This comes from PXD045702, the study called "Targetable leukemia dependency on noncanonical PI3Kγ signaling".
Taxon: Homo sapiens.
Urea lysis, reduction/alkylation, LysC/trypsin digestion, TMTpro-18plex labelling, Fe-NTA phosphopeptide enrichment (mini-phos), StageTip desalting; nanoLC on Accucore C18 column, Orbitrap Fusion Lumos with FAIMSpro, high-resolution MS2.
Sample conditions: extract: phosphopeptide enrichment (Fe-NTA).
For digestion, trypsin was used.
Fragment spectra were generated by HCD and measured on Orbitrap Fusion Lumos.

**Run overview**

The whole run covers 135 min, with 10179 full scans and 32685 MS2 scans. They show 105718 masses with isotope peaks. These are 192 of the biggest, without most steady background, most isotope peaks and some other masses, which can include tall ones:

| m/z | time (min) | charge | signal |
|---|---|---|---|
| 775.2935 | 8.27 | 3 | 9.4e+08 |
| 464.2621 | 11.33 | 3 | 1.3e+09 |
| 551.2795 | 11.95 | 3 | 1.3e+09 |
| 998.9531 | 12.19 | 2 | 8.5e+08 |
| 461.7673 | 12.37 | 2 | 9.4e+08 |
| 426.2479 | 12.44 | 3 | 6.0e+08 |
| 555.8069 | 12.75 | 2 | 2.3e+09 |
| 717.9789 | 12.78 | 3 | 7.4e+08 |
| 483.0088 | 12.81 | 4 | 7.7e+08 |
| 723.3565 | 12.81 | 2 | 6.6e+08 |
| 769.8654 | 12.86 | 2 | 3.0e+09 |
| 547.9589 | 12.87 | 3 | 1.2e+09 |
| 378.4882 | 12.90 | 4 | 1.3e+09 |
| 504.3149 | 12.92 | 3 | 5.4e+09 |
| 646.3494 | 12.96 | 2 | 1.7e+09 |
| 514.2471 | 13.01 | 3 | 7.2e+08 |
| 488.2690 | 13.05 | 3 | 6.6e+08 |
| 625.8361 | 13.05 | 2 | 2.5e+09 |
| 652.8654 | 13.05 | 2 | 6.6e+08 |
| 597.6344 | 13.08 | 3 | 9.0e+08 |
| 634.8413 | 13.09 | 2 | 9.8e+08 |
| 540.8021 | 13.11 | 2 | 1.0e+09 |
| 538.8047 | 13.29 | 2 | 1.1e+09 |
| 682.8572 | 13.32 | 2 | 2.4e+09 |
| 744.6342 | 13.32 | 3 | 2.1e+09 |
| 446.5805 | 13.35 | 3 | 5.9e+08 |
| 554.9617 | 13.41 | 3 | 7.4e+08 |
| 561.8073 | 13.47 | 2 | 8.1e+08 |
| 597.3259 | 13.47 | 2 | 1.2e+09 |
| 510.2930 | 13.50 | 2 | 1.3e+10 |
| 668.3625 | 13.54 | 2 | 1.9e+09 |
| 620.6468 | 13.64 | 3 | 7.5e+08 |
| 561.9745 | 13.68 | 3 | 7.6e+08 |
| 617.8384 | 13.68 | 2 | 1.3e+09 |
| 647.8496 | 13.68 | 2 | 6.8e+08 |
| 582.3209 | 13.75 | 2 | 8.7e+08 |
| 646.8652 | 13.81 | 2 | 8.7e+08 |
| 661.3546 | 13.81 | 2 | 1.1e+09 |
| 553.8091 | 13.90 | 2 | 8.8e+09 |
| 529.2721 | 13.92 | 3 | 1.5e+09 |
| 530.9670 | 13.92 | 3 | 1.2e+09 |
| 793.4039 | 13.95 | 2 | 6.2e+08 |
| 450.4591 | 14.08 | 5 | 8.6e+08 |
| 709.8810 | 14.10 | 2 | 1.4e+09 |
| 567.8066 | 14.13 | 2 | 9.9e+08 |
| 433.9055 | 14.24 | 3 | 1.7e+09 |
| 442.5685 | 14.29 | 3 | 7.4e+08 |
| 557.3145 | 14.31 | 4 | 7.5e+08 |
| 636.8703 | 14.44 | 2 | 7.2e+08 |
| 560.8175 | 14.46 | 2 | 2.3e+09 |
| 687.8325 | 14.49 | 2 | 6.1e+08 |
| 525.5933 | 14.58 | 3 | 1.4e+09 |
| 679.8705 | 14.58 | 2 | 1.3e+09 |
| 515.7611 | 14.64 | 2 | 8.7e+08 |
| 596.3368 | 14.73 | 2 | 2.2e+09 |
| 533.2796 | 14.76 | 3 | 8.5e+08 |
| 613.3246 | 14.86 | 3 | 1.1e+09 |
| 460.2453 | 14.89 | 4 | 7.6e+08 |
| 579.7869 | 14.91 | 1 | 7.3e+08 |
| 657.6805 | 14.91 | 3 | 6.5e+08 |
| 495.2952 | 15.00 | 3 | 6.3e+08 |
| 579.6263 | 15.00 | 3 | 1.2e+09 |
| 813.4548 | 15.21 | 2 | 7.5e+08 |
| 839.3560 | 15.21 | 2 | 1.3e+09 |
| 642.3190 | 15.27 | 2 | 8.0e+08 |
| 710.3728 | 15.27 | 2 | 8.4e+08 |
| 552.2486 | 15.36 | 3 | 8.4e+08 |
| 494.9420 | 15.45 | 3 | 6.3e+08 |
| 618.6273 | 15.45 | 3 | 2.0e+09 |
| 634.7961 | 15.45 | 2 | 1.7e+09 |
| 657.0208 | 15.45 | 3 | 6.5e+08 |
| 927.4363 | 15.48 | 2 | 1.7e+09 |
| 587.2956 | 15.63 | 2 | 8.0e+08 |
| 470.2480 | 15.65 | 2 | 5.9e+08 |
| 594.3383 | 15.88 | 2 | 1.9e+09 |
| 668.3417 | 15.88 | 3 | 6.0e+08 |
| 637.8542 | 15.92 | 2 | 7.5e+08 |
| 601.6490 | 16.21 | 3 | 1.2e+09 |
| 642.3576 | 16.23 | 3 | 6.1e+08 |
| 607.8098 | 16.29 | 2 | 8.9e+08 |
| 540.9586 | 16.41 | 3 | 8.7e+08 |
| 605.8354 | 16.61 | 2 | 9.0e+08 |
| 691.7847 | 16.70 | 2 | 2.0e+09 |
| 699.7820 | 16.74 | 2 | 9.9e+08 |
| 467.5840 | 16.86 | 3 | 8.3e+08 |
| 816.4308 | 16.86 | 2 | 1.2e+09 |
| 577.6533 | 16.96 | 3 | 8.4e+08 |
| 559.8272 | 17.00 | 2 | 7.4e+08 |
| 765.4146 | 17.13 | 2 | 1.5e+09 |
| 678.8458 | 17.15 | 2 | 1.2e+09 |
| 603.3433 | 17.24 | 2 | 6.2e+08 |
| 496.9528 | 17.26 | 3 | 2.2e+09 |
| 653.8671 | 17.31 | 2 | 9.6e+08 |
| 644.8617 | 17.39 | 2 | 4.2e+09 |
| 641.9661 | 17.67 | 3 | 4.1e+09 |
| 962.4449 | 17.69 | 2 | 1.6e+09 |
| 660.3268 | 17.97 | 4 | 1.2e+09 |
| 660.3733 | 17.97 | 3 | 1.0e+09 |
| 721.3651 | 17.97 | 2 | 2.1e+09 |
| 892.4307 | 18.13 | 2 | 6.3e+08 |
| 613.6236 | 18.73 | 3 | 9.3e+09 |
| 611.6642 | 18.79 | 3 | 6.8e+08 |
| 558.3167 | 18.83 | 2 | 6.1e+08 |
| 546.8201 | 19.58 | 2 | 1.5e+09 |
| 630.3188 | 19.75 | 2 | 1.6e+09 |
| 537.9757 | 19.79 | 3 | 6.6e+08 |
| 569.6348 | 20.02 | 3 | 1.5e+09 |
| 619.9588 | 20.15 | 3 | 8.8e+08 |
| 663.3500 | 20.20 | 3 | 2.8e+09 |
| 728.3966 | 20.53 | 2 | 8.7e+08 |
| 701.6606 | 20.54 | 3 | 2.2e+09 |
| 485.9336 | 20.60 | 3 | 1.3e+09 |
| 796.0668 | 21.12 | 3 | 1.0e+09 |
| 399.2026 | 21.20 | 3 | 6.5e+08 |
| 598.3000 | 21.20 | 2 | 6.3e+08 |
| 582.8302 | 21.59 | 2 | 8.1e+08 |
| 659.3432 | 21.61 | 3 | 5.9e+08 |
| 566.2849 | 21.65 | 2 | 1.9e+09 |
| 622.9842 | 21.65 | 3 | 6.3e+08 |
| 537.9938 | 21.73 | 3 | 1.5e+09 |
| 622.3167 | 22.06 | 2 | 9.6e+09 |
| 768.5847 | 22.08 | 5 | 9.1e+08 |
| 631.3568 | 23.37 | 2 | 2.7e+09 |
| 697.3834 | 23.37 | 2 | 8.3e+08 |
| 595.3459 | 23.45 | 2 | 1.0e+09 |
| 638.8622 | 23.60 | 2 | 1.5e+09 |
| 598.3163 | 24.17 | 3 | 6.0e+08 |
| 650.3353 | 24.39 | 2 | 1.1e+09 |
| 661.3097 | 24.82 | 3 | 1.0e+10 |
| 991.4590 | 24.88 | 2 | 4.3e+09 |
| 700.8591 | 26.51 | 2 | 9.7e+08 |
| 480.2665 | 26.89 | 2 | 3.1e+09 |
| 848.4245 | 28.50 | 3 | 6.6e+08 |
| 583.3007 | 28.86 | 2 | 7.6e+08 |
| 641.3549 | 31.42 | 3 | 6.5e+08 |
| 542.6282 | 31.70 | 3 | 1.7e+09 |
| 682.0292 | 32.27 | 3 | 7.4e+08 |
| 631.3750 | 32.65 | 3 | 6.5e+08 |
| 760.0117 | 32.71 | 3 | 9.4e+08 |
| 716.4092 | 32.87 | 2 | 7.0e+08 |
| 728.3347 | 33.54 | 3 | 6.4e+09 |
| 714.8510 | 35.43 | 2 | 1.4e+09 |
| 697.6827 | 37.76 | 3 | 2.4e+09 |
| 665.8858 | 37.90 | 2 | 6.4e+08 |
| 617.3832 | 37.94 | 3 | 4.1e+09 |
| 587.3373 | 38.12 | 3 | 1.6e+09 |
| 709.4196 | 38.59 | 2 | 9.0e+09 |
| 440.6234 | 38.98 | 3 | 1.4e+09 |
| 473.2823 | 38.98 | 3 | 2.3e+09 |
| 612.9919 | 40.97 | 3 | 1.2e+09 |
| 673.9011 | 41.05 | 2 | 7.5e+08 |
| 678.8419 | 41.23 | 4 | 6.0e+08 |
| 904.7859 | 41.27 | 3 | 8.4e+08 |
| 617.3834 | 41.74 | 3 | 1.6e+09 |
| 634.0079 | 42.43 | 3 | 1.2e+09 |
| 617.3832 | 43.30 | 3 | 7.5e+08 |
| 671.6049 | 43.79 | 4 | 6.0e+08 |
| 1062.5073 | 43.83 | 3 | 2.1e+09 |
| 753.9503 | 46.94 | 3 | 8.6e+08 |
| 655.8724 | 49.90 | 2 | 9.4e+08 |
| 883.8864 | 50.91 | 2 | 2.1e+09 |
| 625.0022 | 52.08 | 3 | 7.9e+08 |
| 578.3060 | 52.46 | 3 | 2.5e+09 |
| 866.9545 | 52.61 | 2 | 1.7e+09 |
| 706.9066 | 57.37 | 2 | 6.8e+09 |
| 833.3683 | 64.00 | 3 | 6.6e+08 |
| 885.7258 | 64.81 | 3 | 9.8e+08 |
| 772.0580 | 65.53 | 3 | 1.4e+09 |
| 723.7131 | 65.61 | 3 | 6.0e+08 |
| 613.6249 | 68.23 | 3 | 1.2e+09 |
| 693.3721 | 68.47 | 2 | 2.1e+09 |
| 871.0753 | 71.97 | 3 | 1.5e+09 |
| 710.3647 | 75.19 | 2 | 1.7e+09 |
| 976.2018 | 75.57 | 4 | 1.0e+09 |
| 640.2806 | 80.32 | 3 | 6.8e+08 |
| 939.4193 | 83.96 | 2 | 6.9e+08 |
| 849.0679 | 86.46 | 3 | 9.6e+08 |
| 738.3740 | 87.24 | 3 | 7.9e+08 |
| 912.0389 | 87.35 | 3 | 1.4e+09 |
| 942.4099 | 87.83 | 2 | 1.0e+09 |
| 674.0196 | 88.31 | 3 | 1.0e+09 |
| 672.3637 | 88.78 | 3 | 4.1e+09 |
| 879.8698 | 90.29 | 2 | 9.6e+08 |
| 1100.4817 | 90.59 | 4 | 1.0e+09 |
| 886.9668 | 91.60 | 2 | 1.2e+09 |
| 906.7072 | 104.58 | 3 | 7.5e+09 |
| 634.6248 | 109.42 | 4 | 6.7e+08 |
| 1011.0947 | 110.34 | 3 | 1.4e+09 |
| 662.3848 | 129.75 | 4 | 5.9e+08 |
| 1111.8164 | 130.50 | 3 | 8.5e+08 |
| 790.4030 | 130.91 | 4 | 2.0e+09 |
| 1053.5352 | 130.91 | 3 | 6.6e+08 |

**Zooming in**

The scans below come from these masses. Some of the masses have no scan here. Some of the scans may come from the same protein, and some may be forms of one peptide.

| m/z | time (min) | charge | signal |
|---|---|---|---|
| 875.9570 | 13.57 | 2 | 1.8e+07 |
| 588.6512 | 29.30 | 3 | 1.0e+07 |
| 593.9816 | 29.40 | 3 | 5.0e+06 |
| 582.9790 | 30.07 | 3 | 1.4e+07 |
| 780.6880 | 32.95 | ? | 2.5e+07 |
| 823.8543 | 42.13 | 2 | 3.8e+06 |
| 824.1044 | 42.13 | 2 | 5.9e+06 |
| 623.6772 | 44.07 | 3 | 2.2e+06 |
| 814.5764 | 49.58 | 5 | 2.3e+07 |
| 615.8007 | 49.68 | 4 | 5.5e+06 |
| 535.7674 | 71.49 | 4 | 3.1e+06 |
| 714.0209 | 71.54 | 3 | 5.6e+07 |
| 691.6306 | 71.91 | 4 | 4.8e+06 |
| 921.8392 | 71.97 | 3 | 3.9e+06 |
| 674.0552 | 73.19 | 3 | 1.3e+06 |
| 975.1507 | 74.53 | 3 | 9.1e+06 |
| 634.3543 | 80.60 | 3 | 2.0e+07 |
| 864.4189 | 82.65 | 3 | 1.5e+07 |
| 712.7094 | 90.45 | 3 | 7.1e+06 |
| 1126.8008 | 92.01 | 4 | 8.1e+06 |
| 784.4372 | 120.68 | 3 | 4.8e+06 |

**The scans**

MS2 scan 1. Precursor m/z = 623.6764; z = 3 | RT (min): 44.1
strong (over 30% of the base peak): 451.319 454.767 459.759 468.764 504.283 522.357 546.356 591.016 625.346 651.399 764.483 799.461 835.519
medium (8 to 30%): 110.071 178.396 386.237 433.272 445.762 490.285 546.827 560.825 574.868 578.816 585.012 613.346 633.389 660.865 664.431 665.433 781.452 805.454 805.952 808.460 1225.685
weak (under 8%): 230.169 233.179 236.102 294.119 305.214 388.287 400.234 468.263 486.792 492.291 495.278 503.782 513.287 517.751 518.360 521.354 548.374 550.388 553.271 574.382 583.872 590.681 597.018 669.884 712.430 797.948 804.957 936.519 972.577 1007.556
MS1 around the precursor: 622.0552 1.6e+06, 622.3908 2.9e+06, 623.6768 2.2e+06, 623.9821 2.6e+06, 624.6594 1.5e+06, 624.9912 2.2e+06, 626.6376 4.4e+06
Proposed sequence: (tmtpro)-QLPS(ph)SHALEAK(tmtpro)
Certainty: probable, 85%
Could also be: (tmtpro)-QLPSS(ph)HALEAK(tmtpro) (unlikely, 15%)
Same sequence; the site is what is uncertain.
From: Solute carrier family 35 member F5 (SLC35F5, Q8WV83)
Annotated peaks (first sequence):
imm. H: 110.071
whole tag: 305.214
b1: 433.272
y1: 451.319
b6-H3PO4^2: 468.764
y6^2: 486.792
b7-H3PO4^2: 504.283
b6^2: 517.751
a2: 518.360
y2: 522.357
b2: 546.356
b7^2: 553.271
b8-H3PO4^2: 560.825
parent-H3PO4^3: 591.016
y9-H3PO4^2: 613.346
b9-H3PO4^2: 625.346
y3-H2O: 633.389
y3: 651.399
b10-H3PO4^2: 660.865
y10-H3PO4^2: 669.884
b4-H3PO4: 712.430
y4: 764.483
b5-H3PO4: 799.461
y5: 835.519
b6-H3PO4: 936.519
y6: 972.577
b7-H3PO4: 1007.556
y9-H3PO4: 1225.685

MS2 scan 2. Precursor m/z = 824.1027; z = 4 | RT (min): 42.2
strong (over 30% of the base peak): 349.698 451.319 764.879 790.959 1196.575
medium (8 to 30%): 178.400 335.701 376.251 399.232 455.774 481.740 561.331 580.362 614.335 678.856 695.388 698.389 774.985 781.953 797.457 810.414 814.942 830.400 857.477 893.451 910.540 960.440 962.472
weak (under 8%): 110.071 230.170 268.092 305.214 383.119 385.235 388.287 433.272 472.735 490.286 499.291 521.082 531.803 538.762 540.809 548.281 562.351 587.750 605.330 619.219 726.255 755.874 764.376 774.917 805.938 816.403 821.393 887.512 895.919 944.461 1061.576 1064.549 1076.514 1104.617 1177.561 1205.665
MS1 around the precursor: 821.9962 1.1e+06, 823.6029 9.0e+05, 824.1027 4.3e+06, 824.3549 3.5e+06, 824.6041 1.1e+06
Proposed sequence: (tmtpro)-QQHVISTEEGDMMETNS(ph)T(ph)DDEK(tmtpro) via the M+1 peak
Certainty: probable, 85%
Could also be: (tmtpro)-QQHVISTEEGDMMET(ph)NST(ph)DDEK(tmtpro) via the M+1 peak (unlikely, 5%)
Same sequence; the site is what is uncertain.
From: Histone deacetylase complex subunit SAP130 (SAP130, Q9H0E3)
Annotated peaks (first sequence):
imm. H: 110.071
whole tag: 305.214
b3^2: 349.698
b4^2: 399.232
b1: 433.272
y1: 451.319
b5^2: 455.774
b6-H2O^2: 490.286
b6^2: 499.291
b7-H2O^2: 540.809
b2: 561.331
y2-H2O: 562.351
y2: 580.362
y7-H3PO4^2: 587.750
b8-H2O^2: 605.330
b8^2: 614.335
b9^2: 678.856
y3: 695.388
b3: 698.389
b11-H2O^2: 755.874
b11^2: 764.879
b4: 797.457
y4: 810.414
b12-H2O^2: 821.393
b12^2: 830.400
y5-H3PO4: 893.451
b13^2: 895.919
b5: 910.540
b14^2: 960.440

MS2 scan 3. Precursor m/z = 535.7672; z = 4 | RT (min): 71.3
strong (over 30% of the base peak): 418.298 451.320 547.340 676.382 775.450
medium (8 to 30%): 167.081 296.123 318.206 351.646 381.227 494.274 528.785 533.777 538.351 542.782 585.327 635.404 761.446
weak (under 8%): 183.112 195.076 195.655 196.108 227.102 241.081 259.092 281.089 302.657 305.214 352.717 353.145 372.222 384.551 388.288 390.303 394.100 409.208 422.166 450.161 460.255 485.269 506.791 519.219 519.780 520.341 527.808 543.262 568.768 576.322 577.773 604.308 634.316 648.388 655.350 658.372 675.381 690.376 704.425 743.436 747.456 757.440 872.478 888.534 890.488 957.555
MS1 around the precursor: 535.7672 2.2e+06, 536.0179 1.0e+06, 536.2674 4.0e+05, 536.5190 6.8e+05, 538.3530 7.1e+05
Proposed sequence: (tmtpro)-IEEVLS(ph)PEGS(ph)PSK(tmtpro)
Certainty: confident, 99%
Could also be: none found
From: Gamma-adducin (ADD3, Q9UEY8)
Annotated peaks:
internal PE: 227.102
internal EE-H2O: 241.081
internal EE: 259.092
internal LS(ph): 281.089
whole tag: 305.214
y3^2: 318.206
y4-H3PO4^2: 352.717
y5-H3PO4^2: 381.227
a1: 390.303
internal S(ph)PE: 394.100
b1: 418.298
y1: 451.320
y7-H3PO4^2: 494.274
y2-H2O: 520.341
y2: 538.351
y7^2: 543.262
b2: 547.340
y8-H3PO4^2: 577.773
y9-H3PO4^2: 634.316
y3: 635.404
a3: 648.388
b3-H2O: 658.372
b3: 676.382
y4-H3PO4: 704.425
a4: 747.456
b4-H2O: 757.440
y5-H3PO4: 761.446
b4: 775.450
b5: 888.534
y6-H3PO4: 890.488
b6-H3PO4: 957.555

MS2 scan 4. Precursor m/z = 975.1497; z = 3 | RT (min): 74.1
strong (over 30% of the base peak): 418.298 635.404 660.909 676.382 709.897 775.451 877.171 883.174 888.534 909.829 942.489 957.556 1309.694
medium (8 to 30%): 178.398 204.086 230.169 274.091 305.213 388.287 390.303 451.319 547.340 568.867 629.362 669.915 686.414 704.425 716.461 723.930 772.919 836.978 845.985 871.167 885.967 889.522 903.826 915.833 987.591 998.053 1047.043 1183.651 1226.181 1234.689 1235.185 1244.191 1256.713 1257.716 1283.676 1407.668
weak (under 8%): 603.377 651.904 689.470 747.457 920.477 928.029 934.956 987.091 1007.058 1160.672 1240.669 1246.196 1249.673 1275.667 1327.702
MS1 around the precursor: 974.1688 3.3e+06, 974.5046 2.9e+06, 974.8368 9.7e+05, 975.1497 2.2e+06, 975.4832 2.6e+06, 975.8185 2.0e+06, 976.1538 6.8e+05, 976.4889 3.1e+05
Compared with scan 3, this peptide measures about 783.39 Da heavier. Shared peaks include that scan's b1, b2, b3, b4, b5, y1 and y3. Moved by the same mass, divided by the ion's charge: scan 3's y3^2 to 709.897 (y7^2 here), y7^2 to 934.956 (y11^2 here).
Proposed sequence: (tmtpro)-IEEVLS(ph)PEGS(ph)PSK(tmtpro)S(ph)PSK(tmtpro)
Certainty: confident, 98%
Could also be: none found
From: Gamma-adducin (ADD3, Q9UEY8)
Annotated peaks:
whole tag: 305.213
a1: 390.303
b1: 418.298
y1: 451.319
b2: 547.340
y5-H3PO4^2: 568.867
y3: 635.404
y7-H3PO4^2: 660.909
b3: 676.382
y4-H3PO4: 704.425
y7^2: 709.897
a4: 747.457
y9-H3PO4^2: 772.919
b4: 775.451
y11-H3PO4^2: 885.967
b5: 888.534
y11^2: 934.956
parent-H3PO4^3: 942.489
b6-H3PO4: 957.556
b8-H3PO4: 1183.651
b9-H3PO4: 1240.669
b10-H3PO4: 1407.668

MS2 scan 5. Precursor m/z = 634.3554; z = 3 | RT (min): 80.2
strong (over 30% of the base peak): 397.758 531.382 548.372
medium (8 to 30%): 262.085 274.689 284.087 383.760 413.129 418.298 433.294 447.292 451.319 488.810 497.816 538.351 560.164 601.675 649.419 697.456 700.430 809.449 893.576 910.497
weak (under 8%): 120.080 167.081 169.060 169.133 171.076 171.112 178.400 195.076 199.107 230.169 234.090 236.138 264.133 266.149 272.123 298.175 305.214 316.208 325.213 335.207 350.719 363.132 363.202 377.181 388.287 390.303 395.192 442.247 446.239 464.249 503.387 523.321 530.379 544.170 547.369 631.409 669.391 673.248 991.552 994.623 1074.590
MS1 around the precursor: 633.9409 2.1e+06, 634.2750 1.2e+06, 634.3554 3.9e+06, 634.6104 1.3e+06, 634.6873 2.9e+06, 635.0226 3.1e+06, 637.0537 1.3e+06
Proposed sequence: (tmtpro)-LLPS(ph)PVTC(cam)TPK(tmtpro)
Certainty: confident, 99%
Could also be: none found
From: Zinc finger protein 692 (ZNF692, Q9BU19)
Annotated peaks:
internal TP-CO: 171.112
internal TP: 199.107
internal TC(cam)-CO: 234.090
internal TC(cam): 262.085
y2^2: 274.689
internal PVT: 298.175
whole tag: 305.214
y3-H2O^2: 316.208
y3^2: 325.213
internal TC(cam)T: 363.132
a1: 390.303
b1: 418.298
y1: 451.319
a2: 503.387
b2: 531.382
y2: 548.372
y3-H2O: 631.409
y3: 649.419
b4-H3PO4: 697.456
y4: 809.449
b6-H3PO4: 893.576
y5: 910.497
b6: 991.552
b7-H3PO4: 994.623
b7-H2O: 1074.590

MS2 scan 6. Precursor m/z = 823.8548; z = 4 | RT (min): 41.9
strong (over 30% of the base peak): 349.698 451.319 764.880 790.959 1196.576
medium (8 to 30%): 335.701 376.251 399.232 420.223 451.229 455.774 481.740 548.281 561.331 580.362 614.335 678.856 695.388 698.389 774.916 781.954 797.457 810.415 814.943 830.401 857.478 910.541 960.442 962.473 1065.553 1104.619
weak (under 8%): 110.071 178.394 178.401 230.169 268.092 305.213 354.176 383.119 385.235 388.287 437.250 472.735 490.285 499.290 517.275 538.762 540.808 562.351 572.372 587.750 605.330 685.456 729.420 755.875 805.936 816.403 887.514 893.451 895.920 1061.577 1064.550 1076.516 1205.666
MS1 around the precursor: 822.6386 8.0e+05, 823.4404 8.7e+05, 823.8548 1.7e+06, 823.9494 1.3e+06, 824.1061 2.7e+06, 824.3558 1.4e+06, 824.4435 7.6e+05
Proposed sequence: (tmtpro)-QQHVISTEEGDMMETNS(ph)T(ph)DDEK(tmtpro)
Certainty: probable, 85%
Could also be: (tmtpro)-QQHVISTEEGDMMET(ph)NST(ph)DDEK(tmtpro) (unlikely, 5%)
Same sequence; the site is what is uncertain.
From: Histone deacetylase complex subunit SAP130 (SAP130, Q9H0E3)
Annotated peaks (first sequence):
imm. H: 110.071
whole tag: 305.213
b3^2: 349.698
b4^2: 399.232
internal HVIS: 437.250
y1: 451.319
b5^2: 455.774
b6-H2O^2: 490.285
b6^2: 499.290
b7-H2O^2: 540.808
b2: 561.331
y2-H2O: 562.351
y2: 580.362
y7-H3PO4^2: 587.750
b8-H2O^2: 605.330
b8^2: 614.335
b9^2: 678.856
y3: 695.388
b3: 698.389
b11-H2O^2: 755.875
b11^2: 764.880
b4: 797.457
y4: 810.415
b12^2: 830.401
y5-H3PO4: 893.451
b13^2: 895.920
b5: 910.541
b14^2: 960.442

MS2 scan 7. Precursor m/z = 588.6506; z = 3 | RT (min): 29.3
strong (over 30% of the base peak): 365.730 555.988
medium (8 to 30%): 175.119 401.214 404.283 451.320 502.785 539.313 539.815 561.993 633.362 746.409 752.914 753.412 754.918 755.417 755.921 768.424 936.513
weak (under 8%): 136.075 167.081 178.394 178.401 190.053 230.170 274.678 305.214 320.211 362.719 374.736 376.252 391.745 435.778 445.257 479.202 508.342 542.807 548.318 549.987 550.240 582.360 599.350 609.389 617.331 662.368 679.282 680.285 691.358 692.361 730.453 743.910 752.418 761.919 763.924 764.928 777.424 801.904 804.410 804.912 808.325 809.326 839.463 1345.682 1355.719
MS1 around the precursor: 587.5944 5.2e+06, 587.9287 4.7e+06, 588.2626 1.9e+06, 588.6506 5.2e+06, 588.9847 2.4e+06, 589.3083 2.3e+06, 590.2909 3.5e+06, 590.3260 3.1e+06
Proposed sequence: (tmtpro)-SRLS(ph)PAGEMK(tmtpro)
Certainty: confident, 98%
Could also be: none found
From: Bcl-2-like protein 13 (BCL2L13, Q9BXK5)
Annotated peaks:
b2^2: 274.678
whole tag: 305.214
b4-H3PO4^2: 365.730
y1: 451.320
b8-H3PO4^2: 542.807
parent-H3PO4^3: 555.988
y2: 582.360
b4-H3PO4: 730.453
y4: 768.424
y5: 839.463
y6: 936.513

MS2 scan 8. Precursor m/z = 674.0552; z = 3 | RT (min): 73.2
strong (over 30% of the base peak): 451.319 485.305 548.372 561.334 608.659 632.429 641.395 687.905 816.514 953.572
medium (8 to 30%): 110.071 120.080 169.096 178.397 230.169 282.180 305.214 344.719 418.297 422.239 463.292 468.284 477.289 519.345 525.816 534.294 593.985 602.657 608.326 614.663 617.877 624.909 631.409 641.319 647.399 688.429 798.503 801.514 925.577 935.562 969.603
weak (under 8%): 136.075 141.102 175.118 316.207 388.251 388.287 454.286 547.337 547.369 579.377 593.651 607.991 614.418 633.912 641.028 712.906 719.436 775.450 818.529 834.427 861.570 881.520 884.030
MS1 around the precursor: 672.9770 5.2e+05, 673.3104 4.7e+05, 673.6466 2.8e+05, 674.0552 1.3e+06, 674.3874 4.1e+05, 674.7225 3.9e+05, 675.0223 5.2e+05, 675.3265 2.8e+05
Proposed sequence: (tmtpro)-ITLPSHPALGT(ph)PK(tmtpro)
Certainty: confident, 99%
Could also be: none found
From: Histone deacetylase complex subunit SAP130 (SAP130, Q9H0E3)
Annotated peaks:
imm. H: 110.071
internal PA-CO: 141.102
internal PA: 169.096
internal PAL: 282.180
whole tag: 305.214
y3-H3PO4^2: 316.207
y4-H3PO4^2: 344.719
b1: 418.297
y1: 451.319
b6-H2O^2: 468.284
b6^2: 477.289
y7-H3PO4^2: 485.305
b2: 519.345
b7^2: 525.816
y7^2: 534.294
y2: 548.372
b8^2: 561.334
b3-H2O: 614.418
b9^2: 617.877
y3-H3PO4: 631.409
b3: 632.429
parent-H3PO4^3: 641.395
b11-H3PO4^2: 687.905
y4-H3PO4: 688.429
b5-H2O: 798.503
y5-H3PO4: 801.514
b5: 816.514
a6: 925.577
b6-H2O: 935.562
b6: 953.572
y7-H3PO4: 969.603

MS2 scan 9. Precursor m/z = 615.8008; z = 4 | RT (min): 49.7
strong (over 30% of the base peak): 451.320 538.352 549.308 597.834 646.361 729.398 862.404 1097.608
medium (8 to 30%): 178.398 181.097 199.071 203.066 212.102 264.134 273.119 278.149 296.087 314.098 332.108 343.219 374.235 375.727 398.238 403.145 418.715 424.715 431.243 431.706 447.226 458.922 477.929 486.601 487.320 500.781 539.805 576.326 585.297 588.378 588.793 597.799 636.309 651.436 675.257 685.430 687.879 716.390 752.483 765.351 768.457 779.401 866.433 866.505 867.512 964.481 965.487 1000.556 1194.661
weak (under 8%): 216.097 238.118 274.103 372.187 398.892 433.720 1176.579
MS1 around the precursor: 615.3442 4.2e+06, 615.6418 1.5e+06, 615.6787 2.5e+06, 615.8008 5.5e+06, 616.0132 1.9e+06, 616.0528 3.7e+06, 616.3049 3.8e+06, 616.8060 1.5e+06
Proposed sequence: (ac)-SSDASQGVITT(ph)PPPPSMPHK(tmtpro)
Certainty: probable, 95%
Could also be: none found
From: Gamma-adducin (ADD3, Q9UEY8)
Annotated peaks:
b2-H2O: 199.071
internal SD: 203.066
internal SQ: 216.097
internal SQG: 273.119
internal SDA: 274.103
b3-H2O: 314.098
b3: 332.108
y3^2: 343.219
internal SQGV: 372.187
internal QGVI: 398.238
y8^3: 398.892
b4: 403.145
y9^3: 431.243
y1: 451.320
y6^2: 500.781
y7^2: 549.308
y2: 588.378
y8^2: 597.834
y9^2: 646.361
b7: 675.257
y3: 685.430
y10-H3PO4^2: 687.879
y6: 1000.556
y7: 1097.608
y8: 1194.661

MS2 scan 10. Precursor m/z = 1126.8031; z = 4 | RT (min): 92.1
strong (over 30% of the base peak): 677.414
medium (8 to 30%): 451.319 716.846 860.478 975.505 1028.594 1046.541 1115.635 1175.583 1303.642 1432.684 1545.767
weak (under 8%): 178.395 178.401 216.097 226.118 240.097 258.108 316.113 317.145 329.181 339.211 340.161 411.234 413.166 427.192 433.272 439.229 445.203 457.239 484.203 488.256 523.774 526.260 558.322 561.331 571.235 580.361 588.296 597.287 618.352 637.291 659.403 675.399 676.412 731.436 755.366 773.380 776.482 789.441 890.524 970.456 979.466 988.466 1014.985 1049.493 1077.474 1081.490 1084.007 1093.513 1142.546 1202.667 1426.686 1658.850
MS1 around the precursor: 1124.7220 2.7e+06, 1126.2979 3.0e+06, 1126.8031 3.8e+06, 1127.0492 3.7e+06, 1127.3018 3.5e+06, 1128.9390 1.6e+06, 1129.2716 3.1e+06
Proposed sequence: (tmtpro)-QQGLEDAEQELLS(ph)DDASSVSQIQSQTQSPQNVPEK(tmtpro) via the M+2 peak
Certainty: possible, 55%
Could also be: (tmtpro)-QQGLEDAEQELLSDDASSVSQIQS(ph)QTQSPQNVPEK(tmtpro) via the M+2 peak (unlikely, 10%); (tmtpro)-QQGLEDAEQELLSDDASSVS(ph)QIQSQTQSPQNVPEK(tmtpro) via the M+2 peak (unlikely, 10%); (tmtpro)-QQGLEDAEQELLSDDASS(ph)VSQIQSQTQSPQNVPEK(tmtpro) via the M+2 peak (unlikely, 10%)
Same sequence; the site is what is uncertain.
From: Gamma-adducin (ADD3, Q9UEY8)
Annotated peaks (first sequence):
internal SQ: 216.097
internal PQ: 226.118
internal EQ-H2O: 240.097
internal EQ: 258.108
internal EDA: 316.113
internal SQT: 317.145
internal SQI: 329.181
y3^2: 339.211
internal PQN: 340.161
internal SPQN: 427.192
b1: 433.272
internal PQNV: 439.229
internal QSQT: 445.203
y1: 451.319
internal SQIQ: 457.239
y7^2: 558.322
b2: 561.331
y2: 580.361
b3: 618.352
y3-H2O: 659.403
y3: 677.414
b4: 731.436
y4: 776.482
b5: 860.478
y5: 890.524
b6: 975.505
b7: 1046.541
y7: 1115.635
b8: 1175.583
y8: 1202.667
b9: 1303.642
b10: 1432.684
b11: 1545.767
b12: 1658.850

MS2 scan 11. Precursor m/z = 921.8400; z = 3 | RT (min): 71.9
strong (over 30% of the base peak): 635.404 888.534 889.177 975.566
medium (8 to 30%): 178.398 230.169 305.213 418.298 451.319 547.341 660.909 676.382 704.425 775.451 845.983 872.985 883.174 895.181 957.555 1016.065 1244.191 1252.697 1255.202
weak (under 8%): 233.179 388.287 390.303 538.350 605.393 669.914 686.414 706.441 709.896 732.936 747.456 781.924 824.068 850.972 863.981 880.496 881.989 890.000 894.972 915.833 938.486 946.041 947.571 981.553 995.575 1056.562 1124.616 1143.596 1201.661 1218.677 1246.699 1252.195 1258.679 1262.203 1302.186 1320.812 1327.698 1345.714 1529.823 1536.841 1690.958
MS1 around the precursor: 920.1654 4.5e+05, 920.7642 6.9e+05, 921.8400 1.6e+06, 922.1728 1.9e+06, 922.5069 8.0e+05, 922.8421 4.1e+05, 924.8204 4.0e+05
Relative to scan 4, this peptide measures about 159.93 Da lighter. Shared peaks include that scan's b1, b2, b3, b4, b5, y1, y3 and y7^2.
Proposed sequence: (tmtpro)-IEEVLSPEGSPSK(tmtpro)S(ph)PSK(tmtpro)
Certainty: confident, 98%
Could also be: none found
From: Gamma-adducin (ADD3, Q9UEY8)
Annotated peaks:
whole tag: 305.213
a1: 390.303
b1: 418.298
y1: 451.319
y2: 538.350
b2: 547.341
y3: 635.404
y7-H3PO4^2: 660.909
b3: 676.382
y4-H3PO4: 704.425
y7^2: 709.896
y9-H3PO4^2: 732.936
a4: 747.456
b4: 775.451
y9^2: 781.924
y11-H3PO4^2: 845.983
b5: 888.534
parent-H3PO4^3: 889.177
y11^2: 894.972
parent-H2O^3: 915.833
y12^2: 938.486
y13-H3PO4^2: 946.041
a6: 947.571
b6-H2O: 957.555
b6: 975.566
b13^2: 981.553
y14-H3PO4^2: 995.575
b14-H3PO4^2: 1016.065
y16-H3PO4^2: 1124.616
b8: 1201.661
b9: 1258.679
y7-H3PO4: 1320.812
b10-H2O: 1327.698
b10: 1345.714
y11-H3PO4: 1690.958

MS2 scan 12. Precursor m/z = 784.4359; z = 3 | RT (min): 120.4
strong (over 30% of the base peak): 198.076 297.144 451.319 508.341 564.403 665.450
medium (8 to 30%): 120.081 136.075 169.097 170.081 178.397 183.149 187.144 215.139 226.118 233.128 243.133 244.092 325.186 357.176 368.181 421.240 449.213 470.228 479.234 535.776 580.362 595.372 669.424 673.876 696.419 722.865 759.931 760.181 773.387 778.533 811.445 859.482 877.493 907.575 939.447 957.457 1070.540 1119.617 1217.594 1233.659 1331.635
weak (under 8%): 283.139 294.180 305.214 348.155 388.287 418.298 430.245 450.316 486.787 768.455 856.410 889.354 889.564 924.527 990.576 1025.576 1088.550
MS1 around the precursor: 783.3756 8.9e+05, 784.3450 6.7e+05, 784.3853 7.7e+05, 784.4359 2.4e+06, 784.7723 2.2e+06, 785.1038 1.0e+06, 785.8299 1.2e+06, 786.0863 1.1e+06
Proposed sequence: (tmtpro)-LS(ph)TSTTIENIEITIK(tmtpro)
Certainty: possible, 50%
Could also be: (tmtpro)-LST(ph)STTIENIEITIK(tmtpro) (unlikely, 25%); (tmtpro)-LSTS(ph)TTIENIEITIK(tmtpro) (unlikely, 20%)
Same sequence; the site is what is uncertain.
From: Gamma-adducin (ADD3, Q9UEY8)
Annotated peaks (first sequence):
internal TI-CO: 187.144
internal TI: 215.139
internal IE: 243.133
internal EN: 244.092
whole tag: 305.214
internal IEN: 357.176
b1: 418.298
y1: 451.319
y2: 564.403
y3: 665.450
y4: 778.533
b5-H2O: 856.410
b6-H3PO4: 877.493
y5-H2O: 889.564
y5: 907.575
b6-H2O: 957.457
b7-H3PO4: 990.576
b7-H2O: 1070.540
b7: 1088.550
b8-H3PO4: 1119.617
b8: 1217.594
b9-H3PO4: 1233.659
b9: 1331.635

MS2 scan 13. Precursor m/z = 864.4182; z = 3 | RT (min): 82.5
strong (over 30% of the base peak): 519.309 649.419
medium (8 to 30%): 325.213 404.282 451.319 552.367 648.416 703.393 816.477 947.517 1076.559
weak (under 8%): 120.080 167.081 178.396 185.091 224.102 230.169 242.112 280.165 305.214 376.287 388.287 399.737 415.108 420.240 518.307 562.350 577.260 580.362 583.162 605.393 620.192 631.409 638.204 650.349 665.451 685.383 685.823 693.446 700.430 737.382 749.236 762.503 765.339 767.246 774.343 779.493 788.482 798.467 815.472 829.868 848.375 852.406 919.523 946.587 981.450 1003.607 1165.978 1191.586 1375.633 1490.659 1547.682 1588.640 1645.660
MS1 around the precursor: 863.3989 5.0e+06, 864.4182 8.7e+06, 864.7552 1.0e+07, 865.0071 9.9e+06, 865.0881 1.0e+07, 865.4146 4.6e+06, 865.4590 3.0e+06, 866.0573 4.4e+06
Proposed sequence: (tmtpro)-VDPSLMEDS(ph)DDGPSLPTK(tmtpro)
Certainty: confident, 99%
Could also be: none found
From: Protein RER1 (RER1, O15258)
Annotated peaks:
internal PS-H2O: 167.081
internal PS: 185.091
internal GPS-H2O: 224.102
internal GPS: 242.112
whole tag: 305.214
y3^2: 325.213
a1: 376.287
b1: 404.282
y1: 451.319
b2: 519.309
y2: 552.367
y3-H2O: 631.409
y3: 649.419
b4-H2O: 685.383
b4: 703.393
y4: 762.503
a5: 788.482
b5-H2O: 798.467
b5: 816.477
a6: 919.523
y6: 946.587
b6: 947.517
y7: 1003.607
b7: 1076.559
b8: 1191.586
b10-H3PO4: 1375.633
b11-H3PO4: 1490.659
b12-H3PO4: 1547.682
b11: 1588.640
b12: 1645.660

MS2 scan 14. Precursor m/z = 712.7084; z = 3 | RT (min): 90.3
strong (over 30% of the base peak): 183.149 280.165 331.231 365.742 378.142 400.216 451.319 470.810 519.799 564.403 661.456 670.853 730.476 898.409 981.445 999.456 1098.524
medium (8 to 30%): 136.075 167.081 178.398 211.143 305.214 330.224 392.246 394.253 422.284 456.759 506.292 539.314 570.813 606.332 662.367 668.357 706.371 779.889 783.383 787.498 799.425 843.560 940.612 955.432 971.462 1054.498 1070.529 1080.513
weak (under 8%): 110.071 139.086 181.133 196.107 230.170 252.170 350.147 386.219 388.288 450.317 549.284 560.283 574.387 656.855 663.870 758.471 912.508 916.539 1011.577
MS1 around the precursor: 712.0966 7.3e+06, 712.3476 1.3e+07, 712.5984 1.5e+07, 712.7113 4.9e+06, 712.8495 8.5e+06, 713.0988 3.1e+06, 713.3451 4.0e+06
Proposed sequence: (tmtpro)-SFEDDTVPLS(ph)PLK(tmtpro)
Certainty: confident, 99%
Could also be: none found
From: Gamma-adducin (ADD3, Q9UEY8)
Annotated peaks:
internal PL-CO: 183.149
internal PL: 211.143
whole tag: 305.214
y3^2: 331.231
y4-H3PO4^2: 365.742
internal PLS(ph): 378.142
b1: 392.246
y5-H3PO4^2: 422.284
y1: 451.319
y6-H3PO4^2: 470.810
y6^2: 519.799
b2: 539.314
y2: 564.403
y3: 661.456
b3: 668.357
y4-H3PO4: 730.476
b4: 783.383
y5-H3PO4: 843.560
b5: 898.409
y6-H3PO4: 940.612
a6: 971.462
b6-H2O: 981.445
b6: 999.456
a7: 1070.529
b7-H2O: 1080.513
b7: 1098.524

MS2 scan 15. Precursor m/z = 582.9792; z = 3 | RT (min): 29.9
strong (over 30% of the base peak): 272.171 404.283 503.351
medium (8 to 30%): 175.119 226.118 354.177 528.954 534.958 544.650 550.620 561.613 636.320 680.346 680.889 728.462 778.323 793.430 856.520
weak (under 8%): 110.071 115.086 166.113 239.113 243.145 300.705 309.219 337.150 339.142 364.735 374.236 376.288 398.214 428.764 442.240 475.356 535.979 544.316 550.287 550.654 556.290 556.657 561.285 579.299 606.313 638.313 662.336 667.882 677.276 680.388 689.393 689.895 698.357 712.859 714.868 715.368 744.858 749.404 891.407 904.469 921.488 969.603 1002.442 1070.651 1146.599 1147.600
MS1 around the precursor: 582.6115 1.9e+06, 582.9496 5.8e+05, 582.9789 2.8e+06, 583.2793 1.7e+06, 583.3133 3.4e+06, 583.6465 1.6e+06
Proposed sequence: (tmtpro)-VVPQQITHTS(ph)PR
Certainty: confident, 98%
Could also be: none found
From: Histone deacetylase complex subunit SAP130 (SAP130, Q9H0E3)
Annotated peaks:
imm. H: 110.071
y1: 175.119
internal PQ: 226.118
internal TH: 239.113
y2: 272.171
y5^2: 339.142
internal PQQ: 354.177
a1: 376.288
b1: 404.283
y4-H3PO4: 442.240
a2: 475.356
b2: 503.351
y5-H3PO4: 579.299
y5: 677.276
y6-H3PO4: 680.346
b10-H3PO4^2: 689.393
b10-H3PO4^2 isotope: 689.895
b4: 728.462
y6: 778.323
y7-H3PO4: 793.430
b5: 856.520
y7: 891.407
y8-H3PO4: 921.488
b6: 969.603
y8-NH3: 1002.442
b7: 1070.651
y10-H3PO4: 1146.599
y10-H3PO4 isotope: 1147.600

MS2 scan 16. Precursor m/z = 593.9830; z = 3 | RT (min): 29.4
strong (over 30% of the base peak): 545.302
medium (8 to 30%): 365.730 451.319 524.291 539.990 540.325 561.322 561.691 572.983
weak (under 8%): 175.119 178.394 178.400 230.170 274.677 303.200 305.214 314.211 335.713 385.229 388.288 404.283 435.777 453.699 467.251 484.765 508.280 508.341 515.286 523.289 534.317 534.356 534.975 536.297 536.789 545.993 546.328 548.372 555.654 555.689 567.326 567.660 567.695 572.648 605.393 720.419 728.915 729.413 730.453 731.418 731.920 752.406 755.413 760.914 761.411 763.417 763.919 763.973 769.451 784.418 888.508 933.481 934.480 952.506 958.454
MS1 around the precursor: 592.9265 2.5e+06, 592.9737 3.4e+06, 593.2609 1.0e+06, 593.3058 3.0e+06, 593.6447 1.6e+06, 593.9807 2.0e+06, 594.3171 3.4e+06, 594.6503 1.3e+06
Proposed sequence: (tmtpro)-SRLS(ph)PAGEM(ox)K(tmtpro)
Certainty: possible, 40%
Could also be: none found
From: Bcl-2-like protein 13 (BCL2L13, Q9BXK5), if the peptide is right
Annotated peaks:
b2^2: 274.677
whole tag: 305.214
b4-H3PO4^2: 365.730
y1: 451.319
y2-CH4SO: 534.356
parent-H3PO4^3: 561.322
parent-CH4SO^3: 572.648
y4-CH4SO: 720.419
b4-H3PO4: 730.453
y4: 784.418
y6-CH4SO: 888.508
y6: 952.506

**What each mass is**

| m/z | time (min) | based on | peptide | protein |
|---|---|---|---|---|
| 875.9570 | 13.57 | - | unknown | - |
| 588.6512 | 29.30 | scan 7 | (tmtpro)-SRLS(ph)PAGEMK(tmtpro) | BCL2L13 |
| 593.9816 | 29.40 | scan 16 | (tmtpro)-SRLS(ph)PAGEM(ox)K(tmtpro) (only a guess) | BCL2L13, if the peptide is right |
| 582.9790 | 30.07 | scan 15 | (tmtpro)-VVPQQITHTS(ph)PR | SAP130 |
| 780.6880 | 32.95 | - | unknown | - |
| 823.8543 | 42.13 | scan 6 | (tmtpro)-QQHVISTEEGDMMETNS(ph)T(ph)DDEK(tmtpro) (site uncertain) | SAP130 |
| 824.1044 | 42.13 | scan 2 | (tmtpro)-QQHVISTEEGDMMETNS(ph)T(ph)DDEK(tmtpro) via the M+1 peak (site uncertain) | SAP130 |
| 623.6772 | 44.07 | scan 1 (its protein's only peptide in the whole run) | (tmtpro)-QLPS(ph)SHALEAK(tmtpro) (site uncertain) | SLC35F5 (rests on one peptide) |
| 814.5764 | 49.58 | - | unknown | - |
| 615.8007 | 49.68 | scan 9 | (ac)-SSDASQGVITT(ph)PPPPSMPHK(tmtpro) | ADD3 |
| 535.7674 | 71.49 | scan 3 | (tmtpro)-IEEVLS(ph)PEGS(ph)PSK(tmtpro) | ADD3 |
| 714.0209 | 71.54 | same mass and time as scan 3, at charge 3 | (tmtpro)-IEEVLS(ph)PEGS(ph)PSK(tmtpro) | ADD3 |
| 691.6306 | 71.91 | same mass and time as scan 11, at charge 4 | (tmtpro)-IEEVLSPEGSPSK(tmtpro)S(ph)PSK(tmtpro) | ADD3 |
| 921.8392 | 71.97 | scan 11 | (tmtpro)-IEEVLSPEGSPSK(tmtpro)S(ph)PSK(tmtpro) | ADD3 |
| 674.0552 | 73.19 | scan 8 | (tmtpro)-ITLPSHPALGT(ph)PK(tmtpro) | SAP130 |
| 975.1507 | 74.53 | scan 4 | (tmtpro)-IEEVLS(ph)PEGS(ph)PSK(tmtpro)S(ph)PSK(tmtpro) | ADD3 |
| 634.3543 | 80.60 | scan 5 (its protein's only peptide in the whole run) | (tmtpro)-LLPS(ph)PVTC(cam)TPK(tmtpro) | ZNF692 (rests on one peptide) |
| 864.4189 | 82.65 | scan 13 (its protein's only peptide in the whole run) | (tmtpro)-VDPSLMEDS(ph)DDGPSLPTK(tmtpro) | RER1 (rests on one peptide) |
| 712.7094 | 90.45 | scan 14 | (tmtpro)-SFEDDTVPLS(ph)PLK(tmtpro) | ADD3 |
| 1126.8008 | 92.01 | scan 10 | (tmtpro)-QQGLEDAEQELLS(ph)DDASSVSQIQSQTQSPQNVPEK(tmtpro) via the M+2 peak (site uncertain) | ADD3 |
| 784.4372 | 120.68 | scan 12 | (tmtpro)-LS(ph)TSTTIENIEITIK(tmtpro) (site uncertain) | ADD3 |

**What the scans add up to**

- Scans 2, 6, 8 and 15: 3 peptides of Histone deacetylase complex subunit SAP130 (SAP130, Q9H0E3). These scans cover residues 345-357, 433-444 and 839-860 of its 1048 residues.
- Scans 3, 4, 9, 10, 11, 12 and 14: 6 peptides of Gamma-adducin (ADD3, Q9UEY8). These scans cover residues 2-21, 414-426, 573-607, 649-663 and 668-684 of its 706 residues.